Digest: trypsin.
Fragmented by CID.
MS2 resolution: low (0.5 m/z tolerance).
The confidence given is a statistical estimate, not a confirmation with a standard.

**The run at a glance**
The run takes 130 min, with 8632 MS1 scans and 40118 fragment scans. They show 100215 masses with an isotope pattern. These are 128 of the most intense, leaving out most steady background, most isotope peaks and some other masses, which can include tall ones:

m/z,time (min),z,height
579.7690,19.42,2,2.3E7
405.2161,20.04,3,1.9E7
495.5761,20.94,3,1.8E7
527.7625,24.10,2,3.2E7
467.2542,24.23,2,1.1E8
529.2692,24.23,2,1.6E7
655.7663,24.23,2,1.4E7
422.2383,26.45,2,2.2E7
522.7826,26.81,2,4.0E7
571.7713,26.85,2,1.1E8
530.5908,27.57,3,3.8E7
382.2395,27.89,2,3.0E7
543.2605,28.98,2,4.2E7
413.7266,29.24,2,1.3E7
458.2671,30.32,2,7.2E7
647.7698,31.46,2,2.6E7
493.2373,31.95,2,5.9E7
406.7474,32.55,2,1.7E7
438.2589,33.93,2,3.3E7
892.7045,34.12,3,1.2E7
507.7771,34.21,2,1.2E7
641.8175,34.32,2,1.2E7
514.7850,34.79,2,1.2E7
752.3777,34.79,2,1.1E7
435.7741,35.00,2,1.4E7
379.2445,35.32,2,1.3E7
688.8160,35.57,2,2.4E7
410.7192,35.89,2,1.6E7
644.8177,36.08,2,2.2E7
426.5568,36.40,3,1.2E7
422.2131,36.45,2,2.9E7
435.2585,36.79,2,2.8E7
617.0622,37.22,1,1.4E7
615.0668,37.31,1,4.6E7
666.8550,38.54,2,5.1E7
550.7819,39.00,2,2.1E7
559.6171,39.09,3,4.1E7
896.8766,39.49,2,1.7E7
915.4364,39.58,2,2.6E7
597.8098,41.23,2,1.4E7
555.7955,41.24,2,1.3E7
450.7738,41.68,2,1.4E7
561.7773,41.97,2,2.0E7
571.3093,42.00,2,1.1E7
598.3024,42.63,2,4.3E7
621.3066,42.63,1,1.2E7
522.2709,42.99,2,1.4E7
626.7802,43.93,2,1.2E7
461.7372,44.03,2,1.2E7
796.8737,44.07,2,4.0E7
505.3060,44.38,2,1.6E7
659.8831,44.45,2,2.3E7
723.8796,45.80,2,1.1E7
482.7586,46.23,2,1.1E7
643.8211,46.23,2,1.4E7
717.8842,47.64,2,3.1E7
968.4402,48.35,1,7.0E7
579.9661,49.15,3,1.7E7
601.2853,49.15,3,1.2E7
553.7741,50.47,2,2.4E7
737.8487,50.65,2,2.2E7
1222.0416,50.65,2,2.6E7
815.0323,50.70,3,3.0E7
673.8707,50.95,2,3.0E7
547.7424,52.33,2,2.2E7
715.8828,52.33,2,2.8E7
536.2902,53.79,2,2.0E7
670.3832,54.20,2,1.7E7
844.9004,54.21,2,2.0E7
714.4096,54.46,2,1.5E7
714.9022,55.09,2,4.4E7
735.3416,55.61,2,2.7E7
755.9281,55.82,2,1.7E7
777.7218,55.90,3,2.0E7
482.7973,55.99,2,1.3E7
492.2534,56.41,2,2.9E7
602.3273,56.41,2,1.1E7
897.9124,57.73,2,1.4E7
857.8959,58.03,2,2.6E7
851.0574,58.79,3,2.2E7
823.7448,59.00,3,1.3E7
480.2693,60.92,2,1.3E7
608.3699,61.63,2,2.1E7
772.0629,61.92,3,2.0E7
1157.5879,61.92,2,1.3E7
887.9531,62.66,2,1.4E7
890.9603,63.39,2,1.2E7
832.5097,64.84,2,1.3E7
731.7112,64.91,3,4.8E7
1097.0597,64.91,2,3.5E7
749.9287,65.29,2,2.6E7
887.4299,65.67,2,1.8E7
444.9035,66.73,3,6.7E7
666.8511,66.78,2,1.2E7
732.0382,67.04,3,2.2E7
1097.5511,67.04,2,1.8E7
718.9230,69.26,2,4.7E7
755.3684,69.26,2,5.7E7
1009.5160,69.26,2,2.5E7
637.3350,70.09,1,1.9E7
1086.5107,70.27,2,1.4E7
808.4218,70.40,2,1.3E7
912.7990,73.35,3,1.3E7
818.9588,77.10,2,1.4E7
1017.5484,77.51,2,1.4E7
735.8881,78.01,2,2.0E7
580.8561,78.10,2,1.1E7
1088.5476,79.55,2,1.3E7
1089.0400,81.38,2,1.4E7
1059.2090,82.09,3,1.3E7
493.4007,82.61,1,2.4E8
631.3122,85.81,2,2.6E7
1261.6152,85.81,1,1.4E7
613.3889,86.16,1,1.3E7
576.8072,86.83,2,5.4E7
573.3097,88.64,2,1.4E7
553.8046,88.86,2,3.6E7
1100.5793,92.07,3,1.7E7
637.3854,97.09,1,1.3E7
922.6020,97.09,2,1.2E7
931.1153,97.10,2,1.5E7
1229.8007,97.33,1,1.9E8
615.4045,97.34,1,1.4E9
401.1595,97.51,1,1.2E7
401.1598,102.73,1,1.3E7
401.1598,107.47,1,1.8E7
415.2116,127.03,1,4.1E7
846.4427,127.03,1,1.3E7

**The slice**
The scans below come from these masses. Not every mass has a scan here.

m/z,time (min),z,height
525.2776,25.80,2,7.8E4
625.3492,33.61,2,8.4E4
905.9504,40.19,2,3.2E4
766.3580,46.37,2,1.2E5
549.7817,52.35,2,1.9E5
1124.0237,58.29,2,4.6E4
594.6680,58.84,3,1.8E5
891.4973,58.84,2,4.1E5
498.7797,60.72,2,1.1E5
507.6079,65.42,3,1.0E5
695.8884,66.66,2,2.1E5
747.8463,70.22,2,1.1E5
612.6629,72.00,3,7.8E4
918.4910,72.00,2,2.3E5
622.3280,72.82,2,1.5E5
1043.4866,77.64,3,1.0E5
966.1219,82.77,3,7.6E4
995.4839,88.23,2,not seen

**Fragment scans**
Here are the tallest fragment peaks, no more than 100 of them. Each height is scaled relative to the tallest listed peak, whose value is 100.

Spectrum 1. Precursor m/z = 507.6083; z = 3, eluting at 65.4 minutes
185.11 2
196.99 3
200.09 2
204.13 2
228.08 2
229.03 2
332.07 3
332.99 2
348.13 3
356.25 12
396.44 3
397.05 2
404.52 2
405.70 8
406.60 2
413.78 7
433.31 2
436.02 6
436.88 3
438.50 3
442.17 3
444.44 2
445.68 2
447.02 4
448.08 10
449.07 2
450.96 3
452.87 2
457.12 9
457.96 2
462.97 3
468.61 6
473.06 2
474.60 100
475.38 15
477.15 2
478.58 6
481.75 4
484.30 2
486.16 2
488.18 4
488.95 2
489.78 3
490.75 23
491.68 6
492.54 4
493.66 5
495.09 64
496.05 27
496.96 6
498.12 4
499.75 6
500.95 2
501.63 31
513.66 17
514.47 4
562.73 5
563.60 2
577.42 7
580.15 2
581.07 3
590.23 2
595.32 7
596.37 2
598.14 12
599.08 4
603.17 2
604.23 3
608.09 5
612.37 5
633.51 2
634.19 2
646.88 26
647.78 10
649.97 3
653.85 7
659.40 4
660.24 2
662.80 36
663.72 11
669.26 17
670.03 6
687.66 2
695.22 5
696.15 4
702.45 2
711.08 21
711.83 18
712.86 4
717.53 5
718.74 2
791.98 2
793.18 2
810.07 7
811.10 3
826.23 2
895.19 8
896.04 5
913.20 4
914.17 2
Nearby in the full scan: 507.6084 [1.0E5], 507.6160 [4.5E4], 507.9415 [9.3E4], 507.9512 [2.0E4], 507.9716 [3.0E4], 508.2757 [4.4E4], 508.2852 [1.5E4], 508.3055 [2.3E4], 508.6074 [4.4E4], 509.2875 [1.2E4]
Annotation: 332.07 y(3), 356.25 b(6)(2+), 405.70 y(7)(2+), 448.08 b(8)-18(2+), 457.12 b(8)(2+), 495.09 y(4), 496.05 y(4) 13C, 501.63 precursor-18(3+), 513.66 b(9)(2+), 598.14 b(5), 599.08 b(5) 13C, 608.09 y(5), 695.22 y(6), 711.08 b(6), 826.23 b(7)
Interpretation: HILSFIDSIYQGK 99%

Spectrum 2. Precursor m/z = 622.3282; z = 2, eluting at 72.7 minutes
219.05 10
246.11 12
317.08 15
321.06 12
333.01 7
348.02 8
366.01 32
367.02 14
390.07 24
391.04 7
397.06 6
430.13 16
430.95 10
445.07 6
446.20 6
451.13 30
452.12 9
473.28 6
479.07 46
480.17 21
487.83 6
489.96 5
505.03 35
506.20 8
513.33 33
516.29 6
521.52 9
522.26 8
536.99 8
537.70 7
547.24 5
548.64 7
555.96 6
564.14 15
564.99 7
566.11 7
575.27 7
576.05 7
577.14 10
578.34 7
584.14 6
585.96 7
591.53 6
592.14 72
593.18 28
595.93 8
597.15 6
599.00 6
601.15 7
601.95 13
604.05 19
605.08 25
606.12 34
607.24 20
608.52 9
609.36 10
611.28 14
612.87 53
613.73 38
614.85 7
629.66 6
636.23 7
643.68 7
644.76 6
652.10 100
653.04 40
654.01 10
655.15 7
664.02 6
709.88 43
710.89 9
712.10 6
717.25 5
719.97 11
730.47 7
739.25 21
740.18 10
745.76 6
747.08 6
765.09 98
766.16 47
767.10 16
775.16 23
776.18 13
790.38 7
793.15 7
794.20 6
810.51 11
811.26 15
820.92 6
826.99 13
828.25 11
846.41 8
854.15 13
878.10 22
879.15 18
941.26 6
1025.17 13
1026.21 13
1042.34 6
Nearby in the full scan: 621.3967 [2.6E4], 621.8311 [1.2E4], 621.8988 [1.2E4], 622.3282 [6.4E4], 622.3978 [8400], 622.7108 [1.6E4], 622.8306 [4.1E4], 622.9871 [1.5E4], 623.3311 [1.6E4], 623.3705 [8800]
Annotation: 219.05 b(2), 246.11 y(2), 333.01 y(3), 348.02 b(3)-18, 366.01 b(3), 390.07 y(4), 391.04 y(4) 13C, 451.13 a(4), 479.07 b(4), 505.03 y(5), 506.20 y(5) 13C, 513.33 y(9)(2+), 548.64 y(10)(2+), 564.14 a(5), 592.14 b(5), 593.18 b(5) 13C, 612.87 precursor-18(2+), 652.10 y(6), 653.04 y(6) 13C, 739.25 b(6), 740.18 b(6) 13C, 765.09 y(7), 766.16 y(7) 13C, 854.15 b(7)
Interpretation: FAFIIFDGSAR 99%

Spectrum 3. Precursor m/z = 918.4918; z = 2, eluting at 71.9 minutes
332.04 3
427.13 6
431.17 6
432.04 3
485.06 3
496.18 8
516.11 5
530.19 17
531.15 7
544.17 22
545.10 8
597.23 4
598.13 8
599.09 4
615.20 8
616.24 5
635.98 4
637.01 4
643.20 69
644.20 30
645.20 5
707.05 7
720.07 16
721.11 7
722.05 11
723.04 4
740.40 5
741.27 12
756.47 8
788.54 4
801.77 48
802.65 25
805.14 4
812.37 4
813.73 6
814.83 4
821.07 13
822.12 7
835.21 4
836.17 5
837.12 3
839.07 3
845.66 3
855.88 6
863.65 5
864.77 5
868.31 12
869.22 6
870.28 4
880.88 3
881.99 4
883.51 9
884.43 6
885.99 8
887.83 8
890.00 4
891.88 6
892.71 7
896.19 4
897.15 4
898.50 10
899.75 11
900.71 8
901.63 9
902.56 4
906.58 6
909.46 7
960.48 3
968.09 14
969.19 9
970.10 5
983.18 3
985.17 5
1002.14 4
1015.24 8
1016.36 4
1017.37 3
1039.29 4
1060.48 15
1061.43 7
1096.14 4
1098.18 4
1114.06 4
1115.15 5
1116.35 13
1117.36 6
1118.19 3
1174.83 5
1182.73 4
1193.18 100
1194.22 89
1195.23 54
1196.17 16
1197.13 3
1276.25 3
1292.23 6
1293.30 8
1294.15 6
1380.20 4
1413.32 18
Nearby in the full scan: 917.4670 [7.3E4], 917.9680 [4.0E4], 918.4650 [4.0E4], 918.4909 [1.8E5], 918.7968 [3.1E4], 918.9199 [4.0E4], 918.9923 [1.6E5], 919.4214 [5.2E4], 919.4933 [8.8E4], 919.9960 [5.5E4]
Annotation: 516.11 a(5), 544.17 b(5), 545.10 b(5) 13C, 615.20 a(6), 643.20 b(6), 644.20 b(6) 13C, 720.07 y(6), 721.11 y(6) 13C, 722.05 b(7)-18, 723.04 b(7)-18 13C, 821.07 y(7), 822.12 y(7) 13C, 868.31 b(9), 869.22 b(9) 13C, 968.09 y(8), 969.19 y(8) 13C, 1015.24 b(10), 1016.36 b(10) 13C, 1039.29 y(9), 1116.35 b(11), 1117.36 b(11) 13C, 1193.18 y(11), 1194.22 y(11) 13C
Interpretation: VILFAVPGAFTPTC(+57.02)SQK 99%

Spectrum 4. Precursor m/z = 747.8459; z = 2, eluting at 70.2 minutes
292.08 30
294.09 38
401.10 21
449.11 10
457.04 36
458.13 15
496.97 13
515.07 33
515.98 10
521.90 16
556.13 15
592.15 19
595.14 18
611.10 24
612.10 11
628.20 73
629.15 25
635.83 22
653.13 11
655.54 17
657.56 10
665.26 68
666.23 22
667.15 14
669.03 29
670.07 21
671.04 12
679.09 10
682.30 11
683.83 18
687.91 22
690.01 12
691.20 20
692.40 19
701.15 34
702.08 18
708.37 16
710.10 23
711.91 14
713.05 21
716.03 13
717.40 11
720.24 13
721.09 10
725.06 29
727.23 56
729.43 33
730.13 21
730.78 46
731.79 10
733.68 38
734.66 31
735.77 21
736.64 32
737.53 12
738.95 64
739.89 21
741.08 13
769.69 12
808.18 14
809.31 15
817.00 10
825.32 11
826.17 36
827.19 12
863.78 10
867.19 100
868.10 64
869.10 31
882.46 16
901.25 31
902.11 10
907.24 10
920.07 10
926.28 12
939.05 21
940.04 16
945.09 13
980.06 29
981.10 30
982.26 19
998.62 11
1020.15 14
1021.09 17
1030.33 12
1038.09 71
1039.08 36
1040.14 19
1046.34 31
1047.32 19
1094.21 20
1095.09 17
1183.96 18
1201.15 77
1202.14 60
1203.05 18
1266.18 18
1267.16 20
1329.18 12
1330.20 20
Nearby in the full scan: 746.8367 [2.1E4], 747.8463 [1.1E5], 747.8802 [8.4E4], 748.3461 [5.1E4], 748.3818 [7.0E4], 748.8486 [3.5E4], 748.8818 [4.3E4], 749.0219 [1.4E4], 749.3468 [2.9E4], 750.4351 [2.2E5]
Annotation: 294.09 y(2), 449.11 b(4), 457.04 y(3), 556.13 y(4), 665.26 b(11)(2+), 679.09 b(6), 738.95 precursor-18(2+), 808.18 b(7), 939.05 b(8), 940.04 b(8) 13C, 945.09 y(7), 1038.09 b(9), 1039.08 b(9) 13C, 1046.34 y(8), 1047.32 y(8) 13C, 1201.15 b(10), 1202.14 b(10) 13C
Interpretation: DLGYTEEMVYKF 99%

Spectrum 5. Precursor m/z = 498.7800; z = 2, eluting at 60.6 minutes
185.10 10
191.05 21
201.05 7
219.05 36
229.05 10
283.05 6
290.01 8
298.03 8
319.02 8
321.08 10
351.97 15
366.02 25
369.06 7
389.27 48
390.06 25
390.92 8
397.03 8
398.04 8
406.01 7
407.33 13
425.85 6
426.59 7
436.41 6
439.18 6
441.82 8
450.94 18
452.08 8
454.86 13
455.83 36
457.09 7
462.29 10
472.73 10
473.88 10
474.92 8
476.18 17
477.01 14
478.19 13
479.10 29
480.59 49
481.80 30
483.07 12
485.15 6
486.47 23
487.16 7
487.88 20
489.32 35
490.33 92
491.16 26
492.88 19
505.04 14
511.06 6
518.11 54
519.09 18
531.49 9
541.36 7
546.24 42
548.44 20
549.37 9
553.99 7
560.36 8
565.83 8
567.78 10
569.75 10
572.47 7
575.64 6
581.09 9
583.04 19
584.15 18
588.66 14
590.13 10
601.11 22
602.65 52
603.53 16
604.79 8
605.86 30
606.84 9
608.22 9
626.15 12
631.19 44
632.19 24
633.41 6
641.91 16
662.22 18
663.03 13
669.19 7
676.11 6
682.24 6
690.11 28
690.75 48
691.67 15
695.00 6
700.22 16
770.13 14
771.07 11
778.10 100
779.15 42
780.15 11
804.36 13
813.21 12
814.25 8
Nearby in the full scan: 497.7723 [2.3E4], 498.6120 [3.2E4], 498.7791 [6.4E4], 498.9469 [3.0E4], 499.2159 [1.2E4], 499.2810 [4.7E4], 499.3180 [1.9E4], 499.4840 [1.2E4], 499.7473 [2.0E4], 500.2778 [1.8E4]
Annotation: 191.05 a(2), 201.05 b(2)-18, 219.05 b(2), 366.02 b(3), 479.10 b(4), 489.32 precursor-18(2+), 518.11 y(4), 519.09 y(4) 13C, 590.13 b(5)-18, 608.22 b(5), 631.19 y(5), 632.19 y(5) 13C
Interpretation: FAFLETIR 90%

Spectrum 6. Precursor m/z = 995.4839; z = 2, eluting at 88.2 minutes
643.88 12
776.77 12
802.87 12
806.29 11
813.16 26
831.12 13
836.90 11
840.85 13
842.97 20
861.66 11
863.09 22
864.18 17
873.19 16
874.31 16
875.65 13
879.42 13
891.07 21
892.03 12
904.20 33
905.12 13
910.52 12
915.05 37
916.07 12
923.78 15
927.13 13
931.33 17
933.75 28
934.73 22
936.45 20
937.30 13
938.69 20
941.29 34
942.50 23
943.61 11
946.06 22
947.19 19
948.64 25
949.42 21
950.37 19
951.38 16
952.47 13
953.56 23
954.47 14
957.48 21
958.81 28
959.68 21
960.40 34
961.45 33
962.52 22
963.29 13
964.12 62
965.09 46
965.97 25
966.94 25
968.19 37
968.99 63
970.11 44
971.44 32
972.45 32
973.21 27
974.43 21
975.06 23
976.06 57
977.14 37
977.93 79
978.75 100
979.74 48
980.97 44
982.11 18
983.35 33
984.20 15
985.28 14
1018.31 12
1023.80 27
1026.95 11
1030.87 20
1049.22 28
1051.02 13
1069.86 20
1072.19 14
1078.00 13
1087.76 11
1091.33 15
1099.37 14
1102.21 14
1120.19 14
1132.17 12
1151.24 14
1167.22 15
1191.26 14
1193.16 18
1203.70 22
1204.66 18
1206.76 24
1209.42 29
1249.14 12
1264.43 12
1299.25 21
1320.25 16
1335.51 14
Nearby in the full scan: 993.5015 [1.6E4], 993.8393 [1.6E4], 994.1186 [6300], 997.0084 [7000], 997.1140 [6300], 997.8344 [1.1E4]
Annotation: 941.29 b(10)
Interpretation: IPESEDGAAAWLLDAFER 55%

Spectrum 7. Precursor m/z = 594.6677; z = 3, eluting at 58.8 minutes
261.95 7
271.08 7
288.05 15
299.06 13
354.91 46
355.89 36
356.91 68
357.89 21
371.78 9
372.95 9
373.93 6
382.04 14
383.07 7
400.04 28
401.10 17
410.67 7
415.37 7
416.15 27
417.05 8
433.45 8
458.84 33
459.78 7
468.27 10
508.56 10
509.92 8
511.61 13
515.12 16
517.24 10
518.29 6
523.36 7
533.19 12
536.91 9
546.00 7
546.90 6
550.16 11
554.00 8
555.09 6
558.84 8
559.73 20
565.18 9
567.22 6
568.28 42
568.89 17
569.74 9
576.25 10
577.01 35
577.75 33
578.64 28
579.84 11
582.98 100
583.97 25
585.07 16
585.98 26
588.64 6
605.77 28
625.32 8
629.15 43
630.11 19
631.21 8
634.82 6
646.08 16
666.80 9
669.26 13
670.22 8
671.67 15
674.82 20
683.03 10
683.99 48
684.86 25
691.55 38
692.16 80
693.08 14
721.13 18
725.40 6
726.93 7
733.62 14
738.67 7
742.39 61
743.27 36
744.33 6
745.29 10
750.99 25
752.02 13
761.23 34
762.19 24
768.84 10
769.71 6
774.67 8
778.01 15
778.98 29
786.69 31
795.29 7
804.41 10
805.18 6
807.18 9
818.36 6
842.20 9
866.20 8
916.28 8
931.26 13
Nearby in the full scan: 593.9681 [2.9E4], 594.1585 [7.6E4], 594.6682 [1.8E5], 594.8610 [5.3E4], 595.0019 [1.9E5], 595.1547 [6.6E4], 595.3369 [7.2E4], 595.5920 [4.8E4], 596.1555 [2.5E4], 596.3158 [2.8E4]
Annotation: 288.05 y(2), 299.06 b(4), 400.04 b(5), 416.15 y(3), 417.05 y(3) 13C, 458.84 y(8)(2+), 515.12 y(4), 536.91 y(10)(2+), 565.18 y(11)(2+), 568.28 b(14)-18(2+) or a(7), 577.01 b(14)(2+), 629.15 y(5), 630.11 y(5) 13C, 683.99 b(16)(2+), 692.16 y(14)(2+), 725.40 y(6)-17, 742.39 y(6) or y(15)(2+), 778.01 y(16)(2+), 804.41 b(18)(2+), 916.28 y(8)
Interpretation: GGLATPVGGGVSSLNVQLR 99%

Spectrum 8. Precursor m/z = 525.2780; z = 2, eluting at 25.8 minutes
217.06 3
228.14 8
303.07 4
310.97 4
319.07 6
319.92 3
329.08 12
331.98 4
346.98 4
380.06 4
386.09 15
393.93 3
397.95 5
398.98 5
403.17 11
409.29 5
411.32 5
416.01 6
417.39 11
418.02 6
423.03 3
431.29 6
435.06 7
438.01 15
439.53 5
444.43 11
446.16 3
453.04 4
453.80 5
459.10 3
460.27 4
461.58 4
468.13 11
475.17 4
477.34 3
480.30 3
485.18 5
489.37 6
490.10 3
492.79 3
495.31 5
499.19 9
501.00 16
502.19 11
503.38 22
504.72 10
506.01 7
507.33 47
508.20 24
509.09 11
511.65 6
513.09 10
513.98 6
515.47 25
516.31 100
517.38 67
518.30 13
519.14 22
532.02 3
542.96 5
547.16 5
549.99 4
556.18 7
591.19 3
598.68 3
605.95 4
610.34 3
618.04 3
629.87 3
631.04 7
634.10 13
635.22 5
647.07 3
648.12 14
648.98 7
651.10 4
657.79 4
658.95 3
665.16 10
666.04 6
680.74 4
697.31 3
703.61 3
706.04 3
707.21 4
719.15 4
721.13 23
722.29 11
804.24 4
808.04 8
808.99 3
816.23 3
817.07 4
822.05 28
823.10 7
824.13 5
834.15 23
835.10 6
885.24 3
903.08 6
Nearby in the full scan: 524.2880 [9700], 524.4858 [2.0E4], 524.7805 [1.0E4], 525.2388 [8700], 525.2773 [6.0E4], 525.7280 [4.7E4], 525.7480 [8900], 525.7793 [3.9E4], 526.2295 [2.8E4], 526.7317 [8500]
Annotation: 228.14 b(3), 310.97 b(4)-18, 319.07 y(3), 329.08 b(4), 416.01 b(5), 468.13 y(9)(2+), 516.31 precursor-18(2+), 547.16 y(5), 618.04 b(7), 634.10 y(6), 635.22 y(6) 13C, 721.13 y(7), 722.29 y(7) 13C, 804.24 y(8)-18, 822.05 y(8), 823.10 y(8) 13C, 885.24 b(10)-18
Interpretation: GGITSSDLATK 45%; else GGITSSDIATK 45%

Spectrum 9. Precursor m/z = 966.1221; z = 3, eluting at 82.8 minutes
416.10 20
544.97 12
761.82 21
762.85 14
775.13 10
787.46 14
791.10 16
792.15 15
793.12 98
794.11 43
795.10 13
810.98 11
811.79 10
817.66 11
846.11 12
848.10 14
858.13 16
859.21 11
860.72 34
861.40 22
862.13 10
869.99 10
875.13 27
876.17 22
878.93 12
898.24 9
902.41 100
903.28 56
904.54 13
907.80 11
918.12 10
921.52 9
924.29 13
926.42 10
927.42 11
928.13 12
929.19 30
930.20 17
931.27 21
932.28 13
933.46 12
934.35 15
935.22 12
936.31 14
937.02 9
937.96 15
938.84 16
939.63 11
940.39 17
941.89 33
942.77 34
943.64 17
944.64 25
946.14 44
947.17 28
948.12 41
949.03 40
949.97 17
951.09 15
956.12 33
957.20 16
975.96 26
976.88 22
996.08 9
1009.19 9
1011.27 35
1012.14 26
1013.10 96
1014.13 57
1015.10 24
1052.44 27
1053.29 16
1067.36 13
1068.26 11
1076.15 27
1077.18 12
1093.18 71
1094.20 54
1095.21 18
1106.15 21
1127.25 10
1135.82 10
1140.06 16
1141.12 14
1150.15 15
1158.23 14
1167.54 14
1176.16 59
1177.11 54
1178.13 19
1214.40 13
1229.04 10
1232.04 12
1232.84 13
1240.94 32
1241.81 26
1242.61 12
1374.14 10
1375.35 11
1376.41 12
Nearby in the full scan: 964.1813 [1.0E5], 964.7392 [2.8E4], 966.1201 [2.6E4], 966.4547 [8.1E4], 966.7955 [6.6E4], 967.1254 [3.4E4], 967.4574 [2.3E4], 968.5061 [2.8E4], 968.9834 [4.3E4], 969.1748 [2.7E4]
Annotation: 761.82 y(14)(2+), 793.12 y(7), 794.11 y(7) 13C, 858.13 b(7)-17, 859.21 b(7)-17 13C, 860.72 b(16)(2+), 875.13 b(7), 902.41 y(17)(2+), 928.13 b(8)-18, 929.19 b(8)-17, 930.20 b(8)-17 13C, 942.77 b(17)(2+), 946.14 b(8), 947.17 b(8) 13C, 956.12 y(8), 957.20 y(8) 13C, 975.96 y(18)(2+), 1011.27 y(19)(2+), 1013.10 y(9), 1014.13 y(9) 13C, 1052.44 b(19)(2+), 1093.18 b(9), 1094.20 b(9) 13C, 1158.23 y(10)-18, 1176.16 y(10), 1177.11 y(10) 13C
Interpretation: ENNIQYIAFPAISCGVYGYPYDEAAK 90%

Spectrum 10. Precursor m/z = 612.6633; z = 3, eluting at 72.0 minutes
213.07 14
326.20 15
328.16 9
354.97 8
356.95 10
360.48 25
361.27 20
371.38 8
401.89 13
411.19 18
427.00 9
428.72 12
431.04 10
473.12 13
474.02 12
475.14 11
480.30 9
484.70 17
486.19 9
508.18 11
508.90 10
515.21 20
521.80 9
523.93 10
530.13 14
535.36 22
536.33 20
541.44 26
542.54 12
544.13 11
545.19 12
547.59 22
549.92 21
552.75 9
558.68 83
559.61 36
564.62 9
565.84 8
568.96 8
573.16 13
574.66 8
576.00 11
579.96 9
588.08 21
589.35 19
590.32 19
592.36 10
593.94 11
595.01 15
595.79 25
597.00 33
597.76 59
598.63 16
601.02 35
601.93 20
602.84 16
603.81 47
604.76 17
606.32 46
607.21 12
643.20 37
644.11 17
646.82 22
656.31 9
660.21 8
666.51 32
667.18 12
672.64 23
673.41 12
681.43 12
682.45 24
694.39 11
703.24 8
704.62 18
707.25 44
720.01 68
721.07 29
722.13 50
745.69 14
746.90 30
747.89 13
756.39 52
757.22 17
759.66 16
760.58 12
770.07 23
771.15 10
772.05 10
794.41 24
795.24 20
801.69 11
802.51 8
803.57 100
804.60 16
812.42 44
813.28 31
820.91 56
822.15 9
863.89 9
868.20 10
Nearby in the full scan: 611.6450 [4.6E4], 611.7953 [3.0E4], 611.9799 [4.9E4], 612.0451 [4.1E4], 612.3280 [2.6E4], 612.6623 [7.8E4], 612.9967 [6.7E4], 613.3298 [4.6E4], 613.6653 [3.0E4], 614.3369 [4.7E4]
Same neutral mass as scan 3, at another charge and at about the same time. The peaks in common include that scan's b(5), b(6), b(9), y(6) and y(7).
Annotation: 473.12 b(4), 484.70 y(8)(2+), 508.18 b(10)(2+), 544.13 b(5), 558.68 b(11)(2+), 597.00 y(11)(2+), 643.20 b(6), 644.11 b(6) 13C, 646.82 y(12)(2+), 720.01 y(6), 721.07 y(6) 13C, 812.42 y(15)(2+), 820.91 y(7), 868.20 b(9)
Interpretation: VILFAVPGAFTPTC(+57.02)SQK 98%

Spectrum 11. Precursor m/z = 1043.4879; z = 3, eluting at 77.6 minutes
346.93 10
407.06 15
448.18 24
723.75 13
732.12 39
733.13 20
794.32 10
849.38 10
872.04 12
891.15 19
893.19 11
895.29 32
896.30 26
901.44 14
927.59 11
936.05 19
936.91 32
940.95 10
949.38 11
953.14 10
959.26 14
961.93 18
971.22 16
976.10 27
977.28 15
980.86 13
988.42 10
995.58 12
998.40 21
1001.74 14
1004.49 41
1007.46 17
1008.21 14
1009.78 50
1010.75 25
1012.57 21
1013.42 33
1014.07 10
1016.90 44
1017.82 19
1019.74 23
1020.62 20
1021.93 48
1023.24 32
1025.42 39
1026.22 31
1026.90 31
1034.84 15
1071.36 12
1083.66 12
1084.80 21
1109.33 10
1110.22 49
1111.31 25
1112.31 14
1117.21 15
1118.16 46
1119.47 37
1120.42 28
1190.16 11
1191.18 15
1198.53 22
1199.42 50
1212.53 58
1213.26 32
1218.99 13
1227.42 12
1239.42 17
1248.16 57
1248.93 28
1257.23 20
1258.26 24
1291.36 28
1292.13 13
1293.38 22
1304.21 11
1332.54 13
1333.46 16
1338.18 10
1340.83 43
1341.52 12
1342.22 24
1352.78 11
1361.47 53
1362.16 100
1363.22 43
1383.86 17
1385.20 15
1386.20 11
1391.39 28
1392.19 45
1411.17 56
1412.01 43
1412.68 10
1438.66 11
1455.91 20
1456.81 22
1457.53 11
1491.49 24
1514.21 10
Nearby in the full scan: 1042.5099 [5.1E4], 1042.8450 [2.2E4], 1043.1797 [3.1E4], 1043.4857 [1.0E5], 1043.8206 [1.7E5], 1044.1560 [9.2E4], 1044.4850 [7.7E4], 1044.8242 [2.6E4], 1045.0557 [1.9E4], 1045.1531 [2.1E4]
Annotation: 346.93 y(3), 407.06 b(3), 448.18 y(4) or y(8)(2+), 732.12 y(7), 733.13 y(7) 13C, 891.15 b(8), 895.29 y(8), 936.91 b(18)(2+), 976.10 y(18)(2+), 1009.78 b(19)(2+), 1023.24 y(9), 1083.66 y(20)(2+), 1110.22 y(10), 1111.31 y(10) 13C, 1117.21 b(21)(2+), 1119.47 y(21)(2+), 1199.42 b(22)(2+), 1212.53 y(22)(2+), 1227.42 b(23)(2+), 1248.16 y(23)(2+), 1257.23 y(11), 1291.36 b(24)(2+), 1293.38 b(12), 1340.83 b(25)(2+), 1361.47 y(26)(2+), 1391.39 b(26)(2+), 1411.17 y(27)(2+), 1455.91 b(27)(2+), 1491.49 b(28)(2+)
Interpretation: C(+57.02)FVGGLAWATDDHALEGAFSQYGQVTEAK 99%

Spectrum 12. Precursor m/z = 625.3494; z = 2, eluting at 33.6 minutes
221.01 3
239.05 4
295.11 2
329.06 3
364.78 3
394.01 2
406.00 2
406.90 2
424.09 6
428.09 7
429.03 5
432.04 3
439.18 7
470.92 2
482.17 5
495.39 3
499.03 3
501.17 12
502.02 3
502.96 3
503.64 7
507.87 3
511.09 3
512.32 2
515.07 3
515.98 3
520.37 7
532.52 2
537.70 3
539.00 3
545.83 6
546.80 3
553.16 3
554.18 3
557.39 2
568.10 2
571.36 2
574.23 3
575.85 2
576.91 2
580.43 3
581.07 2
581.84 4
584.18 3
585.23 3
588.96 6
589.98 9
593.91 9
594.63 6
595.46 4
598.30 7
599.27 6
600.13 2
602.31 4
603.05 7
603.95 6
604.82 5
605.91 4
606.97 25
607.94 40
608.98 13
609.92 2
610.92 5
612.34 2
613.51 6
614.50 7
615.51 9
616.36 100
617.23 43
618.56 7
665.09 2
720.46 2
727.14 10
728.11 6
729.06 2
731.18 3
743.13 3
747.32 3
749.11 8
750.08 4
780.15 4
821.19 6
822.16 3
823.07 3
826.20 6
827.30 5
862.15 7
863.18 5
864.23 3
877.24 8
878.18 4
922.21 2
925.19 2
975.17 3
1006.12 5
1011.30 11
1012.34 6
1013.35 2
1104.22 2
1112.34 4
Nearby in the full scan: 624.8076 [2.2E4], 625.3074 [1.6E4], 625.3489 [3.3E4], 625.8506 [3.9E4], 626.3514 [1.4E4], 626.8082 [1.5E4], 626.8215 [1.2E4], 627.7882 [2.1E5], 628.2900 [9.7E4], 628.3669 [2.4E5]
Annotation: 221.01 b(2)-18, 239.05 b(2), 406.00 b(4)-18, 406.90 b(4)-17, 424.09 b(4), 501.17 y(4), 502.02 y(4) 13C, 731.18 b(7)-18, 749.11 b(7), 750.08 b(7) 13C, 1011.30 y(9), 1012.34 y(9) 13C
Interpretation: HTGQPLDIIQK 80%; else HTGQPVEIIQK 15%

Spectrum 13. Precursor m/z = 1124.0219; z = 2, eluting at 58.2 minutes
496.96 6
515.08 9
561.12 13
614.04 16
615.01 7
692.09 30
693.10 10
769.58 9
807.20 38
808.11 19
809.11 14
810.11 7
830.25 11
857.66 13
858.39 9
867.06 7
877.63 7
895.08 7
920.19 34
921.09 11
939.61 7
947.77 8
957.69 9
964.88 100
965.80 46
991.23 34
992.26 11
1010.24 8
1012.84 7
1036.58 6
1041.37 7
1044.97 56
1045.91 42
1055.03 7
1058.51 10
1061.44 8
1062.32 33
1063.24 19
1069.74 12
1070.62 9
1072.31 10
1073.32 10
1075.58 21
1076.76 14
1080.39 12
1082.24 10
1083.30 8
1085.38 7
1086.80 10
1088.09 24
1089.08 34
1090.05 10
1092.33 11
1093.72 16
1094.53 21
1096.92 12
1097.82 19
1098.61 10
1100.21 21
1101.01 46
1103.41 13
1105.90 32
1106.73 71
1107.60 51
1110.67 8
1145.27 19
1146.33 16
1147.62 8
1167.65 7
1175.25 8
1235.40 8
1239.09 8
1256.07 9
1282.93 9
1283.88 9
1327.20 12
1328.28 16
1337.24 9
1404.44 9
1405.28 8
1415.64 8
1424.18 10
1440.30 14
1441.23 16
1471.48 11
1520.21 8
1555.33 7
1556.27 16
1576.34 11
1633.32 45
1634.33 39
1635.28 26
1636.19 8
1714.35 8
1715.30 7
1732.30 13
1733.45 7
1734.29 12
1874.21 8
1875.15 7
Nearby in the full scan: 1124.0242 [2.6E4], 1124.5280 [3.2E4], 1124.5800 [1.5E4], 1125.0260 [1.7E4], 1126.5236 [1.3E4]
Annotation: 496.96 b(5)-18, 515.08 b(5), 561.12 y(5), 614.04 b(6), 615.01 b(6) 13C, 692.09 y(6), 693.10 y(6) 13C, 807.20 y(7), 808.11 y(7) 13C, 920.19 y(8), 921.09 y(8) 13C, 964.88 y(19)(2+), 991.23 y(9), 992.26 y(9) 13C, 1044.97 y(20)(2+), 1062.32 y(10), 1063.24 y(10) 13C, 1072.31 b(11), 1080.39 y(21)(2+), 1175.25 y(11), 1404.44 y(13), 1405.28 y(13) 13C
Interpretation: SAC(+57.02)PVVGGDDNLAALDMSTPTR 99%

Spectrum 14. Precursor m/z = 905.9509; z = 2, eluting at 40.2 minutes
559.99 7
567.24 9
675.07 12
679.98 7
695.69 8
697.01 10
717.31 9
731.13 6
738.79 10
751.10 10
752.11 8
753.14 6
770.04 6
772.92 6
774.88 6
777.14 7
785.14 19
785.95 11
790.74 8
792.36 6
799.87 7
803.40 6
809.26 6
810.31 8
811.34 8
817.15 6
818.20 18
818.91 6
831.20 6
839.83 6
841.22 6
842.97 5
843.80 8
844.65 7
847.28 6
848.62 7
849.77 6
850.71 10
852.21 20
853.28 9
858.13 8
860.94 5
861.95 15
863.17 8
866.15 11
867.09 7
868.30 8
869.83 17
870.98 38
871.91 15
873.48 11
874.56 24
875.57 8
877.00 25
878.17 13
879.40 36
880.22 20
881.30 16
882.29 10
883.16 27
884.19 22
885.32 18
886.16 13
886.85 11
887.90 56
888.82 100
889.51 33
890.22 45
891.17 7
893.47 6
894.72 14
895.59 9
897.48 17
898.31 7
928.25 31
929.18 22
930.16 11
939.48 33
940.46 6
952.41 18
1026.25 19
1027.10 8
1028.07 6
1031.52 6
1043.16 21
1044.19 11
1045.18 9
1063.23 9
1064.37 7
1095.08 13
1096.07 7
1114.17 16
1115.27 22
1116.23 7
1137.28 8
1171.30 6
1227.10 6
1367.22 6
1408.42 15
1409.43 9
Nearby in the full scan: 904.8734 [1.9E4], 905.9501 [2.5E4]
Annotation: 559.99 y(5), 675.07 y(6), 679.98 b(7)-17, 697.01 b(7), 751.10 b(8)-17, 785.14 y(16)(2+), 866.15 b(9)-17, 867.09 b(9)-17 13C, 870.98 y(8), 871.91 y(8) 13C, 883.16 b(9), 928.25 y(9), 929.18 y(9) 13C, 1026.25 y(10)-17, 1027.10 y(10)-17 13C, 1043.16 y(10), 1044.19 y(10) 13C, 1114.17 y(11)
Interpretation: IQGGNNLADGPVDDANIK 99%

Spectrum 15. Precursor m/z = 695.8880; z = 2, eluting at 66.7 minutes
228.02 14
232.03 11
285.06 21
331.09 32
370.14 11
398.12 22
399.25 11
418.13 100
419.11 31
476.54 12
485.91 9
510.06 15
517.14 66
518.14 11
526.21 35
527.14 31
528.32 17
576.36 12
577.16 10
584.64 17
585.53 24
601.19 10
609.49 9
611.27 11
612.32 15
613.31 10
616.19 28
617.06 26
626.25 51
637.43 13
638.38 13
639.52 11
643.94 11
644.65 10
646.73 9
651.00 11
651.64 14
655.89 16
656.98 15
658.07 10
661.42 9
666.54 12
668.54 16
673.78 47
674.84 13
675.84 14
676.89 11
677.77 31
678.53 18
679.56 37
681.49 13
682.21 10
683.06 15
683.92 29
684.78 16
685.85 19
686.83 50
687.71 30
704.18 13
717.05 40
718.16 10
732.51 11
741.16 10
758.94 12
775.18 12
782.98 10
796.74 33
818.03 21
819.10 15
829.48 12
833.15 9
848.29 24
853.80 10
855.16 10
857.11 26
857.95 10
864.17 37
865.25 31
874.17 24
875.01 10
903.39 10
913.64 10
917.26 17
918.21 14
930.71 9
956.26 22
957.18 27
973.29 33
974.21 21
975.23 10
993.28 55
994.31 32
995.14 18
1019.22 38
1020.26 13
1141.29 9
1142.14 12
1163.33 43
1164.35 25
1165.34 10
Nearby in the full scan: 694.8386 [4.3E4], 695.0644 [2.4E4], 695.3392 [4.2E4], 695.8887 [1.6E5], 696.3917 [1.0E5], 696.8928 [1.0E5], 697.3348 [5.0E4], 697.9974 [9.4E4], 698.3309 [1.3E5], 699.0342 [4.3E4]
Annotation: 228.02 b(2), 232.03 y(2), 285.06 b(3), 331.09 y(3), 370.14 a(4), 398.12 b(4), 418.13 y(4), 419.11 y(4) 13C, 510.06 b(5)-17, 517.14 y(5), 518.14 y(5) 13C, 616.19 y(6), 686.83 precursor-18(2+), 717.05 y(7), 718.16 y(7) 13C, 775.18 b(7), 864.17 y(8), 874.17 b(8), 875.01 b(8) 13C, 956.26 b(9)-17, 973.29 b(9), 974.21 b(9) 13C, 993.28 y(9), 994.31 y(9) 13C, 1163.33 y(11), 1164.35 y(11) 13C
Interpretation: NLGLEFTVVSVGR 99%

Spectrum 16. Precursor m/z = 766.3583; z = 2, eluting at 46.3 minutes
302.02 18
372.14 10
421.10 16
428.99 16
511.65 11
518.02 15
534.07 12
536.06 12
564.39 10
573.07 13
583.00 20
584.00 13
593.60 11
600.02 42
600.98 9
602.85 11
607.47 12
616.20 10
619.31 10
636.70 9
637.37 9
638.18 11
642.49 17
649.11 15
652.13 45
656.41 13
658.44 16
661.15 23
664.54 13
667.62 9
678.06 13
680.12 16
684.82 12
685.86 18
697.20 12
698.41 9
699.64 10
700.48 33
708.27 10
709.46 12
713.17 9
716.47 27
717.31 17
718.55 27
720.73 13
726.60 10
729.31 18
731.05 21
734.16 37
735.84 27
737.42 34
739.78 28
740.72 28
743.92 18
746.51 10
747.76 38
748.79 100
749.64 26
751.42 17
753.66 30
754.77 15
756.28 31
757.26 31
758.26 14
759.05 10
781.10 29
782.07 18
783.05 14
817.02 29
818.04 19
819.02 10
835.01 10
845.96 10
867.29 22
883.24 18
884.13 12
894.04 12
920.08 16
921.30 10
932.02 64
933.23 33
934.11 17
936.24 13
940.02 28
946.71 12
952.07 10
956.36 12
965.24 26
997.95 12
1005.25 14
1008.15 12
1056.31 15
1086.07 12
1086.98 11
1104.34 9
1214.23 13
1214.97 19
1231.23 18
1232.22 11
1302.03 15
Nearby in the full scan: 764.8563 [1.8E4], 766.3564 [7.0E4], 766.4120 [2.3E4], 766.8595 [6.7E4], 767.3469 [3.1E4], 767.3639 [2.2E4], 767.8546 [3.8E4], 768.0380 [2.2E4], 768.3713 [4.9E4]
Annotation: 428.99 y(4), 583.00 b(5)-17, 600.02 b(5), 600.98 b(5) 13C, 649.11 y(6), 757.26 precursor-18(2+), 835.01 y(7), 883.24 b(7), 884.13 b(7) 13C, 932.02 y(8), 940.02 b(8), 1214.23 b(10)-17, 1231.23 b(10), 1232.22 b(10) 13C
Interpretation: WANNNPWGYQGKP 99%

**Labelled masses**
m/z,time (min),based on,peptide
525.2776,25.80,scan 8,GGITSSDLATK (I or L uncertain)
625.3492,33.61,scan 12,HTGQPLDIIQK (uncertain)
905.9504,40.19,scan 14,IQGGNNLADGPVDDANIK
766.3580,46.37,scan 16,WANNNPWGYQGKP
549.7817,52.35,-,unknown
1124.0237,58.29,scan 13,SAC(+57.02)PVVGGDDNLAALDMSTPTR
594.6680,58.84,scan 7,GGLATPVGGGVSSLNVQLR
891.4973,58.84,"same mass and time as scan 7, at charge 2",GGLATPVGGGVSSLNVQLR
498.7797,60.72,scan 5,FAFLETIR
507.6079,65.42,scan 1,HILSFIDSIYQGK
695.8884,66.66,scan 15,NLGLEFTVVSVGR
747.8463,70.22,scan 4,DLGYTEEMVYKF
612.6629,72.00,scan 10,VILFAVPGAFTPTC(+57.02)SQK
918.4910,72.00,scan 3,VILFAVPGAFTPTC(+57.02)SQK
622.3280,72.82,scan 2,FAFIIFDGSAR
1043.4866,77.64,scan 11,C(+57.02)FVGGLAWATDDHALEGAFSQYGQVTEAK
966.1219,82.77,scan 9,ENNIQYIAFPAISCGVYGYPYDEAAK
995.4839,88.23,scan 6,IPESEDGAAAWLLDAFER (uncertain)